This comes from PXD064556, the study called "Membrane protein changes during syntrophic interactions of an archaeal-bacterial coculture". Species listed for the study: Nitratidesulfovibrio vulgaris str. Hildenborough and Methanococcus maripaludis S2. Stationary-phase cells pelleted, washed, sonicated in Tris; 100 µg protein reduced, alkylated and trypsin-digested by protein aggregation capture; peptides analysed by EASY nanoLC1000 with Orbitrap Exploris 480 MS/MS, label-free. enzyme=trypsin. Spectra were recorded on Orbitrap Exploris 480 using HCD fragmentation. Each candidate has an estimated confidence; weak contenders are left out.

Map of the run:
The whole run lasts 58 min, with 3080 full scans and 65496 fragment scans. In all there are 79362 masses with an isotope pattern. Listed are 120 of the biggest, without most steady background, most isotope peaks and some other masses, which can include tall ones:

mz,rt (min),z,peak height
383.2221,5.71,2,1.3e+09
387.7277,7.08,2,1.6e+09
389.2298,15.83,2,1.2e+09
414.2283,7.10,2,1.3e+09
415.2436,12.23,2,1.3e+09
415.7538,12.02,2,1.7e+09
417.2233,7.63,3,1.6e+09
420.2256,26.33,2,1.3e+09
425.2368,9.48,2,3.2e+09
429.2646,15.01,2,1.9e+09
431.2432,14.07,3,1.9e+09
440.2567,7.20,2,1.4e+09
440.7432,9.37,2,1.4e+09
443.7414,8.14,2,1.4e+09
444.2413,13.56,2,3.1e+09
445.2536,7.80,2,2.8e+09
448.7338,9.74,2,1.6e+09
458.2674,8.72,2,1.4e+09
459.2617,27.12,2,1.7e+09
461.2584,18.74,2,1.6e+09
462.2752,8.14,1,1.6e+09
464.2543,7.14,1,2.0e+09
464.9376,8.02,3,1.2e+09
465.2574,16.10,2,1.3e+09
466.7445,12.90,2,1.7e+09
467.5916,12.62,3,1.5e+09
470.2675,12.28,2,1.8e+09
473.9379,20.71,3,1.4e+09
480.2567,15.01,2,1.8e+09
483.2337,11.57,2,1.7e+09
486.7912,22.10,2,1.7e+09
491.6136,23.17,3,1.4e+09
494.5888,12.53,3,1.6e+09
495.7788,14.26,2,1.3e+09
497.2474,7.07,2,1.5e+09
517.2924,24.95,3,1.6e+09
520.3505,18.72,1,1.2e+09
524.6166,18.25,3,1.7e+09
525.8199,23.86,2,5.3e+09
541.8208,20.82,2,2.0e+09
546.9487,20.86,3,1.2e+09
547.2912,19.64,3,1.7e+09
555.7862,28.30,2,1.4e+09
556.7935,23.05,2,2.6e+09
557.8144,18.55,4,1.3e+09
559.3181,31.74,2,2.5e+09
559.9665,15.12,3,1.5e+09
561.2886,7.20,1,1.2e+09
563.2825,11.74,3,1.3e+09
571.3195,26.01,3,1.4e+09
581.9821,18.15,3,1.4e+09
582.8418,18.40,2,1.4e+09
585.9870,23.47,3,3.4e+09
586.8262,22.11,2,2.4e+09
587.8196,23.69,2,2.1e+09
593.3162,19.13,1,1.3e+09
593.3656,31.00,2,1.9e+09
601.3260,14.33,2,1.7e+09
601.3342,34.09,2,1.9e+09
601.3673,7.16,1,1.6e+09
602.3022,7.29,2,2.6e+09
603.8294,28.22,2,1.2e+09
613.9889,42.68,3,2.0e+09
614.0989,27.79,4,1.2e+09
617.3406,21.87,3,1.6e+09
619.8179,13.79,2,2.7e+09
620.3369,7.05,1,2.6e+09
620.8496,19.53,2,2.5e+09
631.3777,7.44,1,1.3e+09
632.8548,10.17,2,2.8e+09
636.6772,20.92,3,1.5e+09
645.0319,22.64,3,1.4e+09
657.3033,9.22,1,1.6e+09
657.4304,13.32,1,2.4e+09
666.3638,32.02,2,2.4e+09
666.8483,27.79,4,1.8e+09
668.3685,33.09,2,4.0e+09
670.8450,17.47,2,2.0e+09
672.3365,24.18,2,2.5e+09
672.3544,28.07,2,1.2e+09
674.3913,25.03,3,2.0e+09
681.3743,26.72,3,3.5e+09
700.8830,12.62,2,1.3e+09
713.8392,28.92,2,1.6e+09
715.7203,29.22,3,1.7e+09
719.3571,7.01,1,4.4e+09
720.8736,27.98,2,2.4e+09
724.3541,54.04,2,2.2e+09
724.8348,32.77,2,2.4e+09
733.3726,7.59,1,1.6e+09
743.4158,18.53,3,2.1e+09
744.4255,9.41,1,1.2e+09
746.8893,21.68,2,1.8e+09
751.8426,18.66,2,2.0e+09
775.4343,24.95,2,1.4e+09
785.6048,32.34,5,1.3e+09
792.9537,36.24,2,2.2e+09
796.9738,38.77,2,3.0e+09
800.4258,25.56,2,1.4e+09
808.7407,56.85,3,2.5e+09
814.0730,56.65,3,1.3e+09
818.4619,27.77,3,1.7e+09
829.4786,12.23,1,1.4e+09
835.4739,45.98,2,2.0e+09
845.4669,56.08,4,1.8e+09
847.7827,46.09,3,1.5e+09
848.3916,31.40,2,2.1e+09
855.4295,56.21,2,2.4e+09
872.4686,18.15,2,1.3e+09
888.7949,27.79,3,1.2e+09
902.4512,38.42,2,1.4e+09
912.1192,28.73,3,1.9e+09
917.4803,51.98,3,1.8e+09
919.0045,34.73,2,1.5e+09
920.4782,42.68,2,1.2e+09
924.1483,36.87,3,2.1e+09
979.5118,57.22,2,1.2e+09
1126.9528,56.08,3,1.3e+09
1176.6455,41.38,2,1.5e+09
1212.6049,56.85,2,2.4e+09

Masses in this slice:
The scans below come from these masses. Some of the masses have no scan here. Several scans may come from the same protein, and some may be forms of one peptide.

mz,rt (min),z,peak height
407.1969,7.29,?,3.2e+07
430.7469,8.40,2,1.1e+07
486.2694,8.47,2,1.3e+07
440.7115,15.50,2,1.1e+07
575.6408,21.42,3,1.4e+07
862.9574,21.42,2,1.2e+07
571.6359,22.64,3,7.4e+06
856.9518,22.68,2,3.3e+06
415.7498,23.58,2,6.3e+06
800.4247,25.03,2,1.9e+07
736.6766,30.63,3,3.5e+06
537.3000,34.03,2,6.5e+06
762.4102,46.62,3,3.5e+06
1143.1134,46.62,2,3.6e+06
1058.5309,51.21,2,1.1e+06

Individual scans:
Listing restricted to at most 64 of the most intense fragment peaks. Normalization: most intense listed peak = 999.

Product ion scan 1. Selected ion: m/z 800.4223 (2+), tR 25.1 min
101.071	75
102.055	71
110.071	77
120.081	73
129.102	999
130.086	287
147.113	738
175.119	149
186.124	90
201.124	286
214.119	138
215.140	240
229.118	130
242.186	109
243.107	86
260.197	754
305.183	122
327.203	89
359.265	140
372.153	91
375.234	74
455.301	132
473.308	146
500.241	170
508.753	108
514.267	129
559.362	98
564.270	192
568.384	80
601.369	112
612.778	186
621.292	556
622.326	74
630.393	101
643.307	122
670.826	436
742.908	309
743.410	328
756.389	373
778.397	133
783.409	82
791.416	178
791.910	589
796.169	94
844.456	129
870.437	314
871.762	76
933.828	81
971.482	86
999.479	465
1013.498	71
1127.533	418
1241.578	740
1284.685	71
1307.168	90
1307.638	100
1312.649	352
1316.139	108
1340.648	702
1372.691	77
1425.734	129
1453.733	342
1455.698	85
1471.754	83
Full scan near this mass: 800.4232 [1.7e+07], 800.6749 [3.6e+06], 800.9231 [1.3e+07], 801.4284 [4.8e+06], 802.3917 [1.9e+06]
Peak annotations: 147.113 (y1) | 260.197 (y2) | 359.265 (y3) | 473.308 (y4) | 601.369 (y5) | 844.456 (y7) | 742.908 (y12^2) | 229.118 (b2) | 514.267 (b4) | 643.307 (b5) | 756.389 (b6) | 870.437 (b7) | 999.479 (b8) | 500.241 (b8^2) | 1127.533 (b9) | 564.270 (b9^2) | 1241.578 (b10) | 621.292 (b10^2) | 1340.648 (b11) | 670.826 (b11^2) | 1453.733 (b12) | 129.102 (y1-H2O) | 130.086 (y1-NH3) | 242.186 (y2-H2O) | 455.301 (y4-H2O) | 612.778 (b10-NH3^2) | 201.124 (a2) | 971.482 (a8) | 1312.649 (a11) | 1425.734 (a12) | 791.416 (precursor-H2O^2) | 791.910 (precursor-NH3^2) | 186.124 (int. NV-CO) | 214.119 (int. NV) | 243.107 (int. QN) | 327.203 (int. NVL) | 372.153 (int. NEQ) | 101.071 (Imm-Q) | 102.055 (Imm-E) | 743.410 (y12^2 isotope)
Candidate peptides:
1. DIERELNEQNVLK (prob. 99%)
Source protein: 2-phosphoglycerate kinase (pgk2, Q6LXC1)

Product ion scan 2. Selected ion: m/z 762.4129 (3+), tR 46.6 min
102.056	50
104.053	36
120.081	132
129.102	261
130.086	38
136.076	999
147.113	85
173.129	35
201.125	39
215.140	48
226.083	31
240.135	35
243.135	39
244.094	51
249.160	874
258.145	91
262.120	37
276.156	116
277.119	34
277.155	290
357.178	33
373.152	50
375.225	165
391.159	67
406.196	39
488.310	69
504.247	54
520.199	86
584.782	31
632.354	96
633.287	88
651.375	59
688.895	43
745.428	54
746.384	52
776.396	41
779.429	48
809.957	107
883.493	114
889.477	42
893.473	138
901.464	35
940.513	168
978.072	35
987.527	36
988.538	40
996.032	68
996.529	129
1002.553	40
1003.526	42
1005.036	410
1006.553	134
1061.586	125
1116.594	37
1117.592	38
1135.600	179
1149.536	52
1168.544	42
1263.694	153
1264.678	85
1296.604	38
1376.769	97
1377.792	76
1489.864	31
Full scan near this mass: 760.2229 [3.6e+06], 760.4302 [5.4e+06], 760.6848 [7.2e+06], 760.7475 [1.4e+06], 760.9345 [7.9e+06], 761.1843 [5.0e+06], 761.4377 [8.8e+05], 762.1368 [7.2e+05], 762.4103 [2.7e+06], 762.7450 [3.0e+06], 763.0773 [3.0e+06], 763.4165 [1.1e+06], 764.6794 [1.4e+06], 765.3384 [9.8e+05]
Peak annotations: 147.113 (y1) | 276.156 (y2) | 375.225 (y3) | 488.310 (y4) | 651.375 (y5) | 779.429 (y6) | 893.473 (y7) | 1006.553 (y8) | 1135.600 (y9) | 1263.694 (y10) | 632.354 (y10^2) | 1376.769 (y11) | 688.895 (y11^2) | 1489.864 (y12) | 745.428 (y12^2) | 809.957 (y13^2) | 883.493 (y14^2) | 940.513 (y15^2) | 1005.036 (y16^2) | 1061.586 (y17^2) | 277.155 (b2) | 406.196 (b3) | 129.102 (y1-H2O) | 130.086 (y1-NH3) | 258.145 (y2-H2O) | 988.538 (y8-H2O) | 1117.592 (y9-H2O) | 996.032 (y16-H2O^2) | 996.529 (b16-H2O^2) | 249.160 (a2) | 215.140 (int. LE-CO) | 226.083 (int. EN-H2O) | 243.135 (int. LE) | 244.094 (int. EN) | 262.120 (int. NF) | 277.119 (int. FE) | 357.178 (int. LEN) | 373.152 (int. ENF-H2O) | 391.159 (int. ENF) | 504.247 (int. LENF) | 102.056 (Imm-E) | 120.081 (Imm-F) | 136.076 (Imm-Y)
Candidate peptides:
1. YLENFEIIKEINQYIVEK (prob. 99%)
Source protein: 2-phosphoglycerate kinase (pgk2, Q6LXC1)

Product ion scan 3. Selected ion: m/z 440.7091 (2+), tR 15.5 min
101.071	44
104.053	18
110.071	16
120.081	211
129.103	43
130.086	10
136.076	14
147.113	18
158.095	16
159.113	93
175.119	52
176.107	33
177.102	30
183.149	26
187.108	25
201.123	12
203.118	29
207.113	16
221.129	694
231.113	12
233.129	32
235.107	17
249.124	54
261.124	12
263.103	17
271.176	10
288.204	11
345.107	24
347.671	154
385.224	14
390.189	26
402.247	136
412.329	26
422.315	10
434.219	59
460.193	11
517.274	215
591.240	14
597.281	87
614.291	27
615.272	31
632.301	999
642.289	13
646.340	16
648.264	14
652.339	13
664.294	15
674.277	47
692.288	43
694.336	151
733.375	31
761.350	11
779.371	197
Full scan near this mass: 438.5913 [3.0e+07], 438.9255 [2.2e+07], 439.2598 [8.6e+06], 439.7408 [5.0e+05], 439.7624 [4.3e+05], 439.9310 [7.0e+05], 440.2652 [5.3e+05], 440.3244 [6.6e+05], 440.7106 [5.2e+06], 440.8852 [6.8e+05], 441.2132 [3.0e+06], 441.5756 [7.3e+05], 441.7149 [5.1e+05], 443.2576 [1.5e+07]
Peak annotations: 175.119 (y1) | 288.204 (y2) | 402.247 (y3) | 517.274 (y4) | 632.301 (y5) | 779.371 (y6) | 390.189 (y6^2) | 249.124 (b2) | 158.095 (y1-NH3) | 271.176 (y2-NH3) | 385.224 (y3-NH3) | 614.291 (y5-H2O) | 615.272 (y5-NH3) | 231.113 (b2-H2O) | 221.129 (a2) | 235.107 (int. FD-CO) | 263.103 (int. FD) | 345.107 (int. DDN) | 120.081 (Imm-F)
Candidate peptides:
1. TFDDNIR (prob. 90%)
Source protein: 2-phosphoglycerate kinase (pgk2, Q6LXC1)

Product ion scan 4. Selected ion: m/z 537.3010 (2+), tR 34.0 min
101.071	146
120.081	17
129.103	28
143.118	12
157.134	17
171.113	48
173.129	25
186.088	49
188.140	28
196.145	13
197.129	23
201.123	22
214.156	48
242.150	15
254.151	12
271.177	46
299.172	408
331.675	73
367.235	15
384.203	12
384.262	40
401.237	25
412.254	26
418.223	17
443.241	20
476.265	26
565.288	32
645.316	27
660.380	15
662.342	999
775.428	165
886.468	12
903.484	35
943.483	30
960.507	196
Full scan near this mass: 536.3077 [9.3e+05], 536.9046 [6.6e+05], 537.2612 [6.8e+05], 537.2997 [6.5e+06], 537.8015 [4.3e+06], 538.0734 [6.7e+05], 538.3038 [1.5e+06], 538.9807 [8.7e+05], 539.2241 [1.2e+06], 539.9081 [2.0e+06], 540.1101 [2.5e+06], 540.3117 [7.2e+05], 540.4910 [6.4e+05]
Peak annotations: 418.223 (y3) | 565.288 (y4) | 662.342 (y5) | 331.675 (y5^2) | 775.428 (y6) | 903.484 (y7) | 960.507 (y8) | 171.113 (b2) | 299.172 (b3) | 412.254 (b4) | 645.316 (y5-NH3) | 943.483 (y8-NH3) | 143.118 (a2) | 271.177 (a3) | 384.262 (a4) | 186.088 (int. GQ) | 214.156 (int. QI-CO) | 242.150 (int. QI) | 101.071 (Imm-Q) | 120.081 (Imm-F)
Candidate peptides:
1. IGQIPFRGW (prob. 98%)
Source protein: Energy-converting hydrogenase A subunit I (ehaI, Q6LX96)

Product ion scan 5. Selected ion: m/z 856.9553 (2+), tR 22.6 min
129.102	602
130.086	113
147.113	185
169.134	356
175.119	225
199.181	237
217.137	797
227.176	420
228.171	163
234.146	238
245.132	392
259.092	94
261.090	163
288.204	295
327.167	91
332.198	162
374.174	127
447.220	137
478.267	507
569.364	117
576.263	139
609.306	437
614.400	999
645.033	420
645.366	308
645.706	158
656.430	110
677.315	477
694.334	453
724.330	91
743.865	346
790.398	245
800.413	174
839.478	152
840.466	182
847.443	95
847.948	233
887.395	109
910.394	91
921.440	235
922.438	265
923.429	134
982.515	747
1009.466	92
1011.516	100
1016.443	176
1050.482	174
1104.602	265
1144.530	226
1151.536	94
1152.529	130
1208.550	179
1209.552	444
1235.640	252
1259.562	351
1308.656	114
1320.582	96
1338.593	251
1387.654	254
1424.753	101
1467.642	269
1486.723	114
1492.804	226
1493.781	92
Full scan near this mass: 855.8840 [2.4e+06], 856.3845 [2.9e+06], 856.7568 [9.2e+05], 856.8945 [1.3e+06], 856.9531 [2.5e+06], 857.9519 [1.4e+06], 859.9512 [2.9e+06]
Peak annotations: 147.113 (y1) | 234.146 (y2) | 478.267 (y4) | 609.306 (y5) | 724.330 (y6) | 887.395 (y7) | 1016.443 (y8) | 1144.530 (y9) | 1259.562 (y10) | 1387.654 (y11) | 694.334 (y11^2) | 1486.723 (y12) | 743.865 (y12^2) | 800.413 (y13^2) | 227.176 (b2) | 569.364 (b5) | 1104.602 (b9) | 1235.640 (b10) | 129.102 (y1-H2O) | 130.086 (y1-NH3) | 199.181 (a2) | 847.948 (precursor-H2O^2)
Candidate peptides:
1. ILVKDKEYDMPFSK (prob. 99%)
Source protein: 2-phosphoglycerate kinase (pgk2, Q6LXC1)
Further peaks fit a co-eluting peptide: IMEEGTEMITEDGQK (2+), giving 245.132 (b2) | 374.174 (b3) | 447.220 (y4) | 576.263 (y5) | 677.315 (y6) | 790.398 (y7) | 921.440 (y8) | 1050.482 (y9) | 1208.550 (y11)

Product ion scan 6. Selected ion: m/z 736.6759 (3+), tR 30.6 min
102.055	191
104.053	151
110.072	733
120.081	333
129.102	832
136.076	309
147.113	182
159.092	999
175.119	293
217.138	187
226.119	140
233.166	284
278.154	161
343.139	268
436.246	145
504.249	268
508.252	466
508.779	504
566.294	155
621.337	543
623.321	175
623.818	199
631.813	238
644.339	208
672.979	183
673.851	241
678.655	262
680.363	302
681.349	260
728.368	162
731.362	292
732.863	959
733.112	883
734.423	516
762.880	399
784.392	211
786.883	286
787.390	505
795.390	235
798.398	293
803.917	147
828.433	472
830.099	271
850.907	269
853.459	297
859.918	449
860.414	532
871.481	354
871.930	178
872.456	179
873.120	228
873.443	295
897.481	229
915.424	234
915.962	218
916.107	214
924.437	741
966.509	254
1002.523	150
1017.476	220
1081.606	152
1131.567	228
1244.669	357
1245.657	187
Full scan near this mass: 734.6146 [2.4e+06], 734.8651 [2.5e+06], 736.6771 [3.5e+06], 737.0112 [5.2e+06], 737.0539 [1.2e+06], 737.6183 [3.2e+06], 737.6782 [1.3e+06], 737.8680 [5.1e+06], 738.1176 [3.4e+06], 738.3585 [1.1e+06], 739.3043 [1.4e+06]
Peak annotations: 175.119 (y1) | 226.119 (y3^2) | 508.252 (y4) | 621.337 (y5) | 734.423 (y6) | 871.481 (y7) | 436.246 (y7^2) | 1002.523 (y8) | 1131.567 (y9) | 673.851 (y11^2) | 731.362 (y12^2) | 795.390 (y13^2) | 859.918 (y14^2) | 924.437 (y15^2) | 1017.476 (y16^2) | 678.655 (y16^3) | 786.883 (y13-NH3^2) | 850.907 (y14-H2O^2) | 915.424 (y15-H2O^2) | 343.139 (b3-H2O) | 102.055 (Imm-E) | 104.053 (Imm-M) | 110.072 (Imm-H) | 120.081 (Imm-F) | 159.092 (Imm-W) | 787.390 (y13-NH3^2 isotope) | 860.414 (y14^2 isotope)
Candidate peptides:
1. SSWEEQDSKEMHLLGFER (prob. 99%)
Source protein: 2-phosphoglycerate kinase (pgk2, Q6LXC1)

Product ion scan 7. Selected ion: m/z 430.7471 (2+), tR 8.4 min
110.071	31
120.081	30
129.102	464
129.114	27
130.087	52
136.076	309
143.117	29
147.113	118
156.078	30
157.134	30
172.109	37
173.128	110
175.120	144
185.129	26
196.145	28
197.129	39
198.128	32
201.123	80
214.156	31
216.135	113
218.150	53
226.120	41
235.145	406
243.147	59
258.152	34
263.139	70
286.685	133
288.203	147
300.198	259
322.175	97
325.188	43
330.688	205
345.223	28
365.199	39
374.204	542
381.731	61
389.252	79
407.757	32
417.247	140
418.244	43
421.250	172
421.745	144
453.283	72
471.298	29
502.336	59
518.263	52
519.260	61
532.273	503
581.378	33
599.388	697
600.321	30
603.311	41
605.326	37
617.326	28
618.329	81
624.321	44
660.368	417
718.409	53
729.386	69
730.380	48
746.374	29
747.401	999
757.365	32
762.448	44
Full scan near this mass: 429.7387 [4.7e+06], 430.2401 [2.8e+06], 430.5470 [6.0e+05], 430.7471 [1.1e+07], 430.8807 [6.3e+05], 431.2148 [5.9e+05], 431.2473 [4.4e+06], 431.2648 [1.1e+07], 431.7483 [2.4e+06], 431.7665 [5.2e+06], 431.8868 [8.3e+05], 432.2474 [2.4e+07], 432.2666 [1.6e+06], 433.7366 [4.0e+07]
Peak annotations: 175.120 (y1) | 288.203 (y2) | 417.247 (y3) | 532.273 (y4) | 660.368 (y5) | 330.688 (y5^2) | 747.401 (y6) | 374.204 (y6^2) | 201.123 (b2) | 322.175 (y5-NH3^2) | 729.386 (y6-H2O) | 730.380 (y6-NH3) | 365.199 (y6-H2O^2) | 173.128 (a2) | 421.745 (precursor-H2O^2) | 216.135 (int. SK) | 129.114 (Imm-R)
Candidate peptides:
1. ISKDELR (prob. 95%)
Source protein: 2-phosphoglycerate kinase (pgk2, Q6LXC1)

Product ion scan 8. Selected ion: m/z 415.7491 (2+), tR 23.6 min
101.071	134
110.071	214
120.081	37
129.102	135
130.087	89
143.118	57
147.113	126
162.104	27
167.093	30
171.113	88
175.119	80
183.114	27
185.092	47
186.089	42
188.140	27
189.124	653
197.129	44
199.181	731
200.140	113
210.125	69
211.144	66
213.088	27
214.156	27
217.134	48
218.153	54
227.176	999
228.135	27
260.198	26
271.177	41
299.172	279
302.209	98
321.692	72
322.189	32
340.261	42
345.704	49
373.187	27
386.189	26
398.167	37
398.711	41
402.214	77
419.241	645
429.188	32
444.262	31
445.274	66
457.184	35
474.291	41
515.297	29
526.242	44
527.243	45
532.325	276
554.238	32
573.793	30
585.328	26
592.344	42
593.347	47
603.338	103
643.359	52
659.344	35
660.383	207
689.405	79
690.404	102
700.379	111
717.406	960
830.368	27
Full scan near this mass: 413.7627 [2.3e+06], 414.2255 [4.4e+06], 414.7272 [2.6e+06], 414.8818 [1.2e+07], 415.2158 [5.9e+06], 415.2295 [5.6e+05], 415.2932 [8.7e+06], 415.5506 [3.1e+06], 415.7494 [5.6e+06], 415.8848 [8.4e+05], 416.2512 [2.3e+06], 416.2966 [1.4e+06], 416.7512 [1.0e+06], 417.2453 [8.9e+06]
Compared with scan 4, the neutral mass is about 243.10 Da lighter. The peaks in common include that scan's b2 and b3. Moved by the same mass: that scan's y3 to 175.119 (y1 here), y4 to 322.189 (y2 here), y5 to 419.241 (y3 here), y6 to 532.325 (y4 here), y7 to 660.383 (y5 here).
Peak annotations: 175.119 (y1) | 322.189 (y2) | 419.241 (y3) | 532.325 (y4) | 660.383 (y5) | 717.406 (y6) | 171.113 (b2) | 299.172 (b3) | 402.214 (y3-NH3) | 515.297 (y4-NH3) | 643.359 (y5-NH3) | 700.379 (y6-NH3) | 143.118 (a2) | 271.177 (a3) | 101.071 (Imm-Q) | 120.081 (Imm-F)
Candidate peptides:
1. IGQIPFR (prob. 99%)
Source protein: Energy-converting hydrogenase A subunit I (ehaI, Q6LX96)

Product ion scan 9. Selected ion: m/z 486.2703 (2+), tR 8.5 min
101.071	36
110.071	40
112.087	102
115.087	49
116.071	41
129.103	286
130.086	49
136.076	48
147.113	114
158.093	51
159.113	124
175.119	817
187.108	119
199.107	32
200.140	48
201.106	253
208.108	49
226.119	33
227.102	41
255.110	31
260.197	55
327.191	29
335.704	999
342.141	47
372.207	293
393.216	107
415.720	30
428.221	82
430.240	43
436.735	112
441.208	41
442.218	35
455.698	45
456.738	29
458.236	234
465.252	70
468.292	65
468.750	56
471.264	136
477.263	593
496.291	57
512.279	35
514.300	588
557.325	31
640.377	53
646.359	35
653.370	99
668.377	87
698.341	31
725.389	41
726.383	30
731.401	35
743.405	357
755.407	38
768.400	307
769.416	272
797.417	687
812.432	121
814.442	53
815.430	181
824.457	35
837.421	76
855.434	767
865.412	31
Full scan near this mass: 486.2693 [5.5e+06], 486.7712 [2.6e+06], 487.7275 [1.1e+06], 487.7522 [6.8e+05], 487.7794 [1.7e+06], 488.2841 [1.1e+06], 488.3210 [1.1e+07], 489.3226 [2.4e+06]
Peak annotations: 175.119 (y1) | 514.300 (y4) | 335.704 (y5^2) | 393.216 (y6^2) | 436.735 (y7^2) | 187.108 (b2) | 458.236 (b4) | 668.377 (b6) | 797.417 (b7) | 158.093 (y1-NH3) | 496.291 (y4-H2O) | 653.370 (y5-NH3) | 327.191 (y5-NH3^2) | 768.400 (y6-NH3) | 855.434 (y7-NH3) | 428.221 (y7-NH3^2) | 441.208 (b4-NH3) | 159.113 (a2) | 430.240 (a4) | 640.377 (a6) | 769.416 (a7) | 477.263 (precursor-H2O^2) | 112.087 (Imm-R-NH3)
Candidate peptides:
1. VSDRPLER (prob. 99%)
Source protein: 2-phosphoglycerate kinase (pgk2, Q6LXC1)

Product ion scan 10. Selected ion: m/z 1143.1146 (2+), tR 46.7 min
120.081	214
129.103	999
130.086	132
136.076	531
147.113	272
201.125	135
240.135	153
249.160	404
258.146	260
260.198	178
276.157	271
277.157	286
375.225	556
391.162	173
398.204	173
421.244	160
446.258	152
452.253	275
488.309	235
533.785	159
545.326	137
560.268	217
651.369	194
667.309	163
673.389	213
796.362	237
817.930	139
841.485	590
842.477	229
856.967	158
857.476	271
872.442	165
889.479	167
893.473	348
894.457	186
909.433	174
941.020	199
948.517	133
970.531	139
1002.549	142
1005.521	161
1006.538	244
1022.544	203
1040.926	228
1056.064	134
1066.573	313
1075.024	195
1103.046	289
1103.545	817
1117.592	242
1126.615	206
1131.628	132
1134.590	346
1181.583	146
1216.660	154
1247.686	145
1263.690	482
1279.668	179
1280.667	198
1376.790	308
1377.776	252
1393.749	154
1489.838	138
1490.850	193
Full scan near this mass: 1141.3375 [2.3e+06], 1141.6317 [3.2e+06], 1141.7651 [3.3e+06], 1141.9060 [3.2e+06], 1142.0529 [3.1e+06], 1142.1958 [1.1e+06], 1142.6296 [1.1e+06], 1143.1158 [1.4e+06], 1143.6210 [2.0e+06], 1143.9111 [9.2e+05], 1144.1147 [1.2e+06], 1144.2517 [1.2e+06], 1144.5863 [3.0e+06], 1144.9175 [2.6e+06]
The same neutral mass as scan 2, in a different charge state and at about the same time. Recurring here: scan 2's y3, y4, y5, y7, y8, y10, y11 and y12.
Peak annotations: 147.113 (y1) | 276.157 (y2) | 375.225 (y3) | 488.309 (y4) | 651.369 (y5) | 893.473 (y7) | 1006.538 (y8) | 1263.690 (y10) | 1376.790 (y11) | 1489.838 (y12) | 277.157 (b2) | 667.309 (b5) | 796.362 (b6) | 909.433 (b7) | 1279.668 (b10) | 817.930 (b13^2) | 1005.521 (b16^2) | 129.103 (y1-H2O) | 130.086 (y1-NH3) | 258.146 (y2-H2O) | 1117.592 (y9-H2O) | 249.160 (a2) | 1134.590 (precursor-NH3^2) | 391.162 (int. ENF) | 120.081 (Imm-F) | 136.076 (Imm-Y) | 1280.667 (b10 isotope) | 1490.850 (y12 isotope)
Candidate peptides:
1. YLENFEIIKEINQYIVEK (prob. 99%)
Source protein: 2-phosphoglycerate kinase (pgk2, Q6LXC1)

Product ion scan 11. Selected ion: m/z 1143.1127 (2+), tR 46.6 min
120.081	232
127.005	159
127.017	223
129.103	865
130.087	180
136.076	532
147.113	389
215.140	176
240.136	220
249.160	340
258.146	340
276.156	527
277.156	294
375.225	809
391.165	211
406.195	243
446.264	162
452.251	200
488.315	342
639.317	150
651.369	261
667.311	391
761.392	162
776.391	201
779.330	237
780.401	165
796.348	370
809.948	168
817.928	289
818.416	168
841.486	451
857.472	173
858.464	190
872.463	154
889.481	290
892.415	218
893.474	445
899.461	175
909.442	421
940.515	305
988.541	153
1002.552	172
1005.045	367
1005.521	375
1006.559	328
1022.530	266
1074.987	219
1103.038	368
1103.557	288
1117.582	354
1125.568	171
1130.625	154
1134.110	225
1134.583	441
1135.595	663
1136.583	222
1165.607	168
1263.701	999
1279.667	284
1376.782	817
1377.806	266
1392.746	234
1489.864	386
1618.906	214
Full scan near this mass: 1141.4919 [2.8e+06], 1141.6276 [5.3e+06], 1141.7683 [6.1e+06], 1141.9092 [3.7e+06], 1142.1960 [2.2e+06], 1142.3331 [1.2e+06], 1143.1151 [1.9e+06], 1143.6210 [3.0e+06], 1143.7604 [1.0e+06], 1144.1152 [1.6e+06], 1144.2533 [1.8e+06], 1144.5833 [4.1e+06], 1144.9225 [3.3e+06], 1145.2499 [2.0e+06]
Same precursor as scan 10 and at about the same time. Shared peaks include that scan's y3, y4, y5, y7, y8, y10, y11 and y12.
Peak annotations: 147.113 (y1) | 276.156 (y2) | 375.225 (y3) | 488.315 (y4) | 651.369 (y5) | 893.474 (y7) | 1006.559 (y8) | 1135.595 (y9) | 1263.701 (y10) | 1376.782 (y11) | 1489.864 (y12) | 1618.906 (y13) | 809.948 (y13^2) | 940.515 (y15^2) | 1005.045 (y16^2) | 277.156 (b2) | 406.195 (b3) | 667.311 (b5) | 796.348 (b6) | 909.442 (b7) | 1022.530 (b8) | 1279.667 (b10) | 1392.746 (b11) | 817.928 (b13^2) | 899.461 (b14^2) | 129.103 (y1-H2O) | 130.087 (y1-NH3) | 258.146 (y2-H2O) | 988.541 (y8-H2O) | 1117.582 (y9-H2O) | 779.330 (b6-NH3) | 892.415 (b7-NH3) | 249.160 (a2) | 639.317 (a5) | 1134.110 (precursor-H2O^2) | 1134.583 (precursor-NH3^2) | 391.165 (int. ENF) | 120.081 (Imm-F) | 136.076 (Imm-Y)
Candidate peptides:
1. YLENFEIIKEINQYIVEK (prob. 99%)
Source protein: 2-phosphoglycerate kinase (pgk2, Q6LXC1)

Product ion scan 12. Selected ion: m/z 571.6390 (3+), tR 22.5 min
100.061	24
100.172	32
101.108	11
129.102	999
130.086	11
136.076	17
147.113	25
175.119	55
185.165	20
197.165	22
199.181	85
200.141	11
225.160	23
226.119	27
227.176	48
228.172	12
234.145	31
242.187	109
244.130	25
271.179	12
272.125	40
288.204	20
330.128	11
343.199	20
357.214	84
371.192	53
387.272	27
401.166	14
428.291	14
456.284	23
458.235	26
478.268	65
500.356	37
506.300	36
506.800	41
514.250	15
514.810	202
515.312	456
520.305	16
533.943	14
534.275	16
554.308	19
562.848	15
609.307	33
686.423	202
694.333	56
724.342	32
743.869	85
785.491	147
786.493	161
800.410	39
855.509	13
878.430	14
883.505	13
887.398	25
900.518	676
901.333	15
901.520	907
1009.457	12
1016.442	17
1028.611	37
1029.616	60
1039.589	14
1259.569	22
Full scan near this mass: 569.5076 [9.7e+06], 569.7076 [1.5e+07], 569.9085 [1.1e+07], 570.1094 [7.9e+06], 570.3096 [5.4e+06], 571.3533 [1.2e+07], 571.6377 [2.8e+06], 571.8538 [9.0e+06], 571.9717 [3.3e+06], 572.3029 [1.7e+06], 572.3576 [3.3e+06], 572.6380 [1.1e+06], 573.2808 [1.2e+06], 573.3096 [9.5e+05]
The same neutral mass as scan 5, at another charge and at about the same time. Shared peaks include that scan's y5, y6, y7, y8, y10, y11^2, y12^2 and y13^2.
Peak annotations: 147.113 (y1) | 234.145 (y2) | 478.268 (y4) | 609.307 (y5) | 724.342 (y6) | 887.398 (y7) | 1016.442 (y8) | 1259.569 (y10) | 694.333 (y11^2) | 743.869 (y12^2) | 800.410 (y13^2) | 533.943 (y13^3) | 227.176 (b2) | 129.102 (y1-H2O) | 130.086 (y1-NH3) | 199.181 (a2) | 101.108 (Imm-K) | 136.076 (Imm-Y) | 534.275 (y13^3 isotope)
Candidate peptides:
1. ILVKDKEYDMPFSK (prob. 90%)
Source protein: 2-phosphoglycerate kinase (pgk2, Q6LXC1)
Further peaks fit a co-eluting peptide: IKDVDALVIR (2+), giving 175.119 (y1) | 242.187 (b2) | 288.204 (y2) | 357.214 (b3) | 387.272 (y3) | 456.284 (b4) | 500.356 (y4) | 686.423 (y6) | 785.491 (y7) | 900.518 (y8) | 1028.611 (y9)

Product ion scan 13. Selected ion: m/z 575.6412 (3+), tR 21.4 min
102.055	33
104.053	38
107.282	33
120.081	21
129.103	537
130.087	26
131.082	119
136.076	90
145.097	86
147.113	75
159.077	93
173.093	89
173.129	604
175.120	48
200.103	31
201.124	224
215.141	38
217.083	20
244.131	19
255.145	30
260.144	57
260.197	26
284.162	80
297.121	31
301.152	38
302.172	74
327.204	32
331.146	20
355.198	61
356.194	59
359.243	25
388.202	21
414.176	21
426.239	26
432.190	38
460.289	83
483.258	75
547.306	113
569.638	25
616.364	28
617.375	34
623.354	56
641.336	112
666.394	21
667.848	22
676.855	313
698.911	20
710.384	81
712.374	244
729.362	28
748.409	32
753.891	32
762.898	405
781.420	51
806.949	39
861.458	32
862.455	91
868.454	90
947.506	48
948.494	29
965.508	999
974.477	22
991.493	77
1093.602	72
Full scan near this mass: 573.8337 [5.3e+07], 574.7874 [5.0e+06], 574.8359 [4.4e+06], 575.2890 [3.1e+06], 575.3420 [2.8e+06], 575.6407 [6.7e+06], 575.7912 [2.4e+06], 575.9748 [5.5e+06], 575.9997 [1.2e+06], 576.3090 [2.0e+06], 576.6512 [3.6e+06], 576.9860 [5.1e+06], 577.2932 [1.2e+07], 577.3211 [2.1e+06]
Peak annotations: 175.120 (y1) | 359.243 (y3) | 460.289 (y4) | 623.354 (y5) | 710.384 (y6) | 781.420 (y7) | 868.454 (y8) | 965.508 (y9) | 483.258 (y9^2) | 1093.602 (y10) | 547.306 (y10^2) | 641.336 (y12^2) | 676.855 (y13^2) | 712.374 (y14^2) | 762.898 (y15^2) | 201.124 (b2) | 302.172 (b3) | 947.506 (y9-H2O) | 667.848 (y13-H2O^2) | 753.891 (y15-H2O^2) | 284.162 (b3-H2O) | 355.198 (b4-H2O) | 426.239 (b5-H2O) | 173.129 (a2) | 569.638 (precursor-H2O^3) | 131.082 (int. SA-CO) | 145.097 (int. TA-CO) | 159.077 (int. SA) | 173.093 (int. TA) | 200.103 (int. AAG) | 215.141 (int. LT) | 244.131 (int. TAA) | 260.144 (int. MK) | 301.152 (int. TAAG) | 331.146 (int. AAGM) | 388.202 (int. AGMK) | 104.053 (Imm-M) | 136.076 (Imm-Y)
Candidate peptides:
1. SLTAAGMKPSASYTLAR (prob. 99%)
Source protein: 2-phosphoglycerate kinase (pgk2, Q6LXC1)

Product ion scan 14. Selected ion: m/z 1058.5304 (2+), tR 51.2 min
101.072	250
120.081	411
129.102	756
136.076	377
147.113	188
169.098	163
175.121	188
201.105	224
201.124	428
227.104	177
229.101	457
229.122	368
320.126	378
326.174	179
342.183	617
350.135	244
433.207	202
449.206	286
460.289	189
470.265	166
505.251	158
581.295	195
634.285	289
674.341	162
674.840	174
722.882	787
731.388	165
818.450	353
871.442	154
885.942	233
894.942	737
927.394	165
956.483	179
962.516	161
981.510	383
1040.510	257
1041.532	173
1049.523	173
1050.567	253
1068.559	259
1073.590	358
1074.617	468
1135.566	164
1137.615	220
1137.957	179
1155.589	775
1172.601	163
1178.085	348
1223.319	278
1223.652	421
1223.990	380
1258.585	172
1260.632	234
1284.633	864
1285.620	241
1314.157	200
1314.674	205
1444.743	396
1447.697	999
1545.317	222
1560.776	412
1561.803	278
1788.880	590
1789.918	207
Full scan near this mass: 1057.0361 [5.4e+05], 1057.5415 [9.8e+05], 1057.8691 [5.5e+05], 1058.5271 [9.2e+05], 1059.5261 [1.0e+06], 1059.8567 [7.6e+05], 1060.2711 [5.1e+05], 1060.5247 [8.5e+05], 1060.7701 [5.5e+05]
Peak annotations: 175.121 (y1) | 460.289 (y4) | 818.450 (y7) | 981.510 (y8) | 1068.559 (y9) | 1155.589 (y10) | 1284.633 (y11) | 1447.697 (y12) | 1560.776 (y13) | 1788.880 (y15) | 894.942 (y15^2) | 229.122 (b2) | 885.942 (y15-H2O^2) | 201.124 (a2) | 1049.523 (precursor-H2O^2) | 505.251 (int. PMLY) | 136.076 (Imm-Y)
Candidate peptides:
1. DLVPMLYESSYTAWTALR (prob. 99%)
Source protein: 2-phosphoglycerate kinase (pgk2, Q6LXC1)

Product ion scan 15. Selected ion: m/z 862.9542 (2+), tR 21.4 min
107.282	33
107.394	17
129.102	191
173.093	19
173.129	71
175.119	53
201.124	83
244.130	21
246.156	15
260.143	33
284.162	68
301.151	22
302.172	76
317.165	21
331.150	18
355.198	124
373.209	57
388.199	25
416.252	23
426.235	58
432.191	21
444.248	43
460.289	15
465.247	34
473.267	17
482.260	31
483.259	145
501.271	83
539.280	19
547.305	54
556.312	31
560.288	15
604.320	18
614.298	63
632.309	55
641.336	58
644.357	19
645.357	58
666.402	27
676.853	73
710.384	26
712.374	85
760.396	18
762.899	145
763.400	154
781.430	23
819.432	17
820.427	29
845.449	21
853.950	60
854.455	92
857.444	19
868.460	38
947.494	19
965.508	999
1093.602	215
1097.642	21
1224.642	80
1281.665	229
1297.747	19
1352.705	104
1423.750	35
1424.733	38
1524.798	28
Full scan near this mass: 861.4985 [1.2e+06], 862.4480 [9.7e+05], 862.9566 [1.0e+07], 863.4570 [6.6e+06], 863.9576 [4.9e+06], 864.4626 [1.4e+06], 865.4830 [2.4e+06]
The same neutral mass as scan 13, at another charge and at about the same time. Shared peaks include that scan's y9, y9^2, y10, y10^2, y12^2, y13^2, y14^2 and y15^2.
Peak annotations: 175.119 (y1) | 246.156 (y2) | 460.289 (y4) | 710.384 (y6) | 781.430 (y7) | 868.460 (y8) | 965.508 (y9) | 483.259 (y9^2) | 1093.602 (y10) | 547.305 (y10^2) | 1224.642 (y11) | 1281.665 (y12) | 641.336 (y12^2) | 1352.705 (y13) | 676.853 (y13^2) | 1423.750 (y14) | 712.374 (y14^2) | 1524.798 (y15) | 762.899 (y15^2) | 819.432 (y16^2) | 201.124 (b2) | 302.172 (b3) | 373.209 (b4) | 444.248 (b5) | 501.271 (b6) | 632.309 (b7) | 760.396 (b8) | 947.494 (y9-H2O) | 284.162 (b3-H2O) | 355.198 (b4-H2O) | 426.235 (b5-H2O) | 614.298 (b7-H2O) | 173.129 (a2) | 416.252 (a5) | 853.950 (precursor-H2O^2) | 173.093 (int. TA) | 244.130 (int. TAA) | 260.143 (int. MK) | 301.151 (int. TAAG) | 317.165 (int. GMK) | 763.400 (y15^2 isotope) | 854.455 (precursor-H2O^2 isotope)
Candidate peptides:
1. SLTAAGMKPSASYTLAR (prob. 99%)
Source protein: 2-phosphoglycerate kinase (pgk2, Q6LXC1)

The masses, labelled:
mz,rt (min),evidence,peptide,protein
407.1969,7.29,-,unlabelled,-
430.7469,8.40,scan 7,ISKDELR,pgk2
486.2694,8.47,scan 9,VSDRPLER,pgk2
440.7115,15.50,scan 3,TFDDNIR,pgk2
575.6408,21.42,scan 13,SLTAAGMKPSASYTLAR,pgk2
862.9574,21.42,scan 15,SLTAAGMKPSASYTLAR,pgk2
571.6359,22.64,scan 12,ILVKDKEYDMPFSK,pgk2
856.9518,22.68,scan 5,ILVKDKEYDMPFSK,pgk2
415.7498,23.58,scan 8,IGQIPFR,ehaI
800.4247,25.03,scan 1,DIERELNEQNVLK,pgk2
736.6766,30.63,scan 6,SSWEEQDSKEMHLLGFER,pgk2
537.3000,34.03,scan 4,IGQIPFRGW,ehaI
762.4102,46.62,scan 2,YLENFEIIKEINQYIVEK,pgk2
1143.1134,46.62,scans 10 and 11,YLENFEIIKEINQYIVEK,pgk2
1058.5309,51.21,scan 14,DLVPMLYESSYTAWTALR,pgk2

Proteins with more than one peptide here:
- Scans 1, 2, 3, 5, 6, 7, 9, 10, 11, 12, 13, 14 and 15: 9 peptides of 2-phosphoglycerate kinase (pgk2, Q6LXC1). These scans cover residues 2-22, 28-64, 140-157, 159-176 and 244-269 of its 312 residues.
- Scans 4 and 8: 2 peptides of Energy-converting hydrogenase A subunit I (ehaI, Q6LX96). These scans cover residues 61-69 of its 69 residues.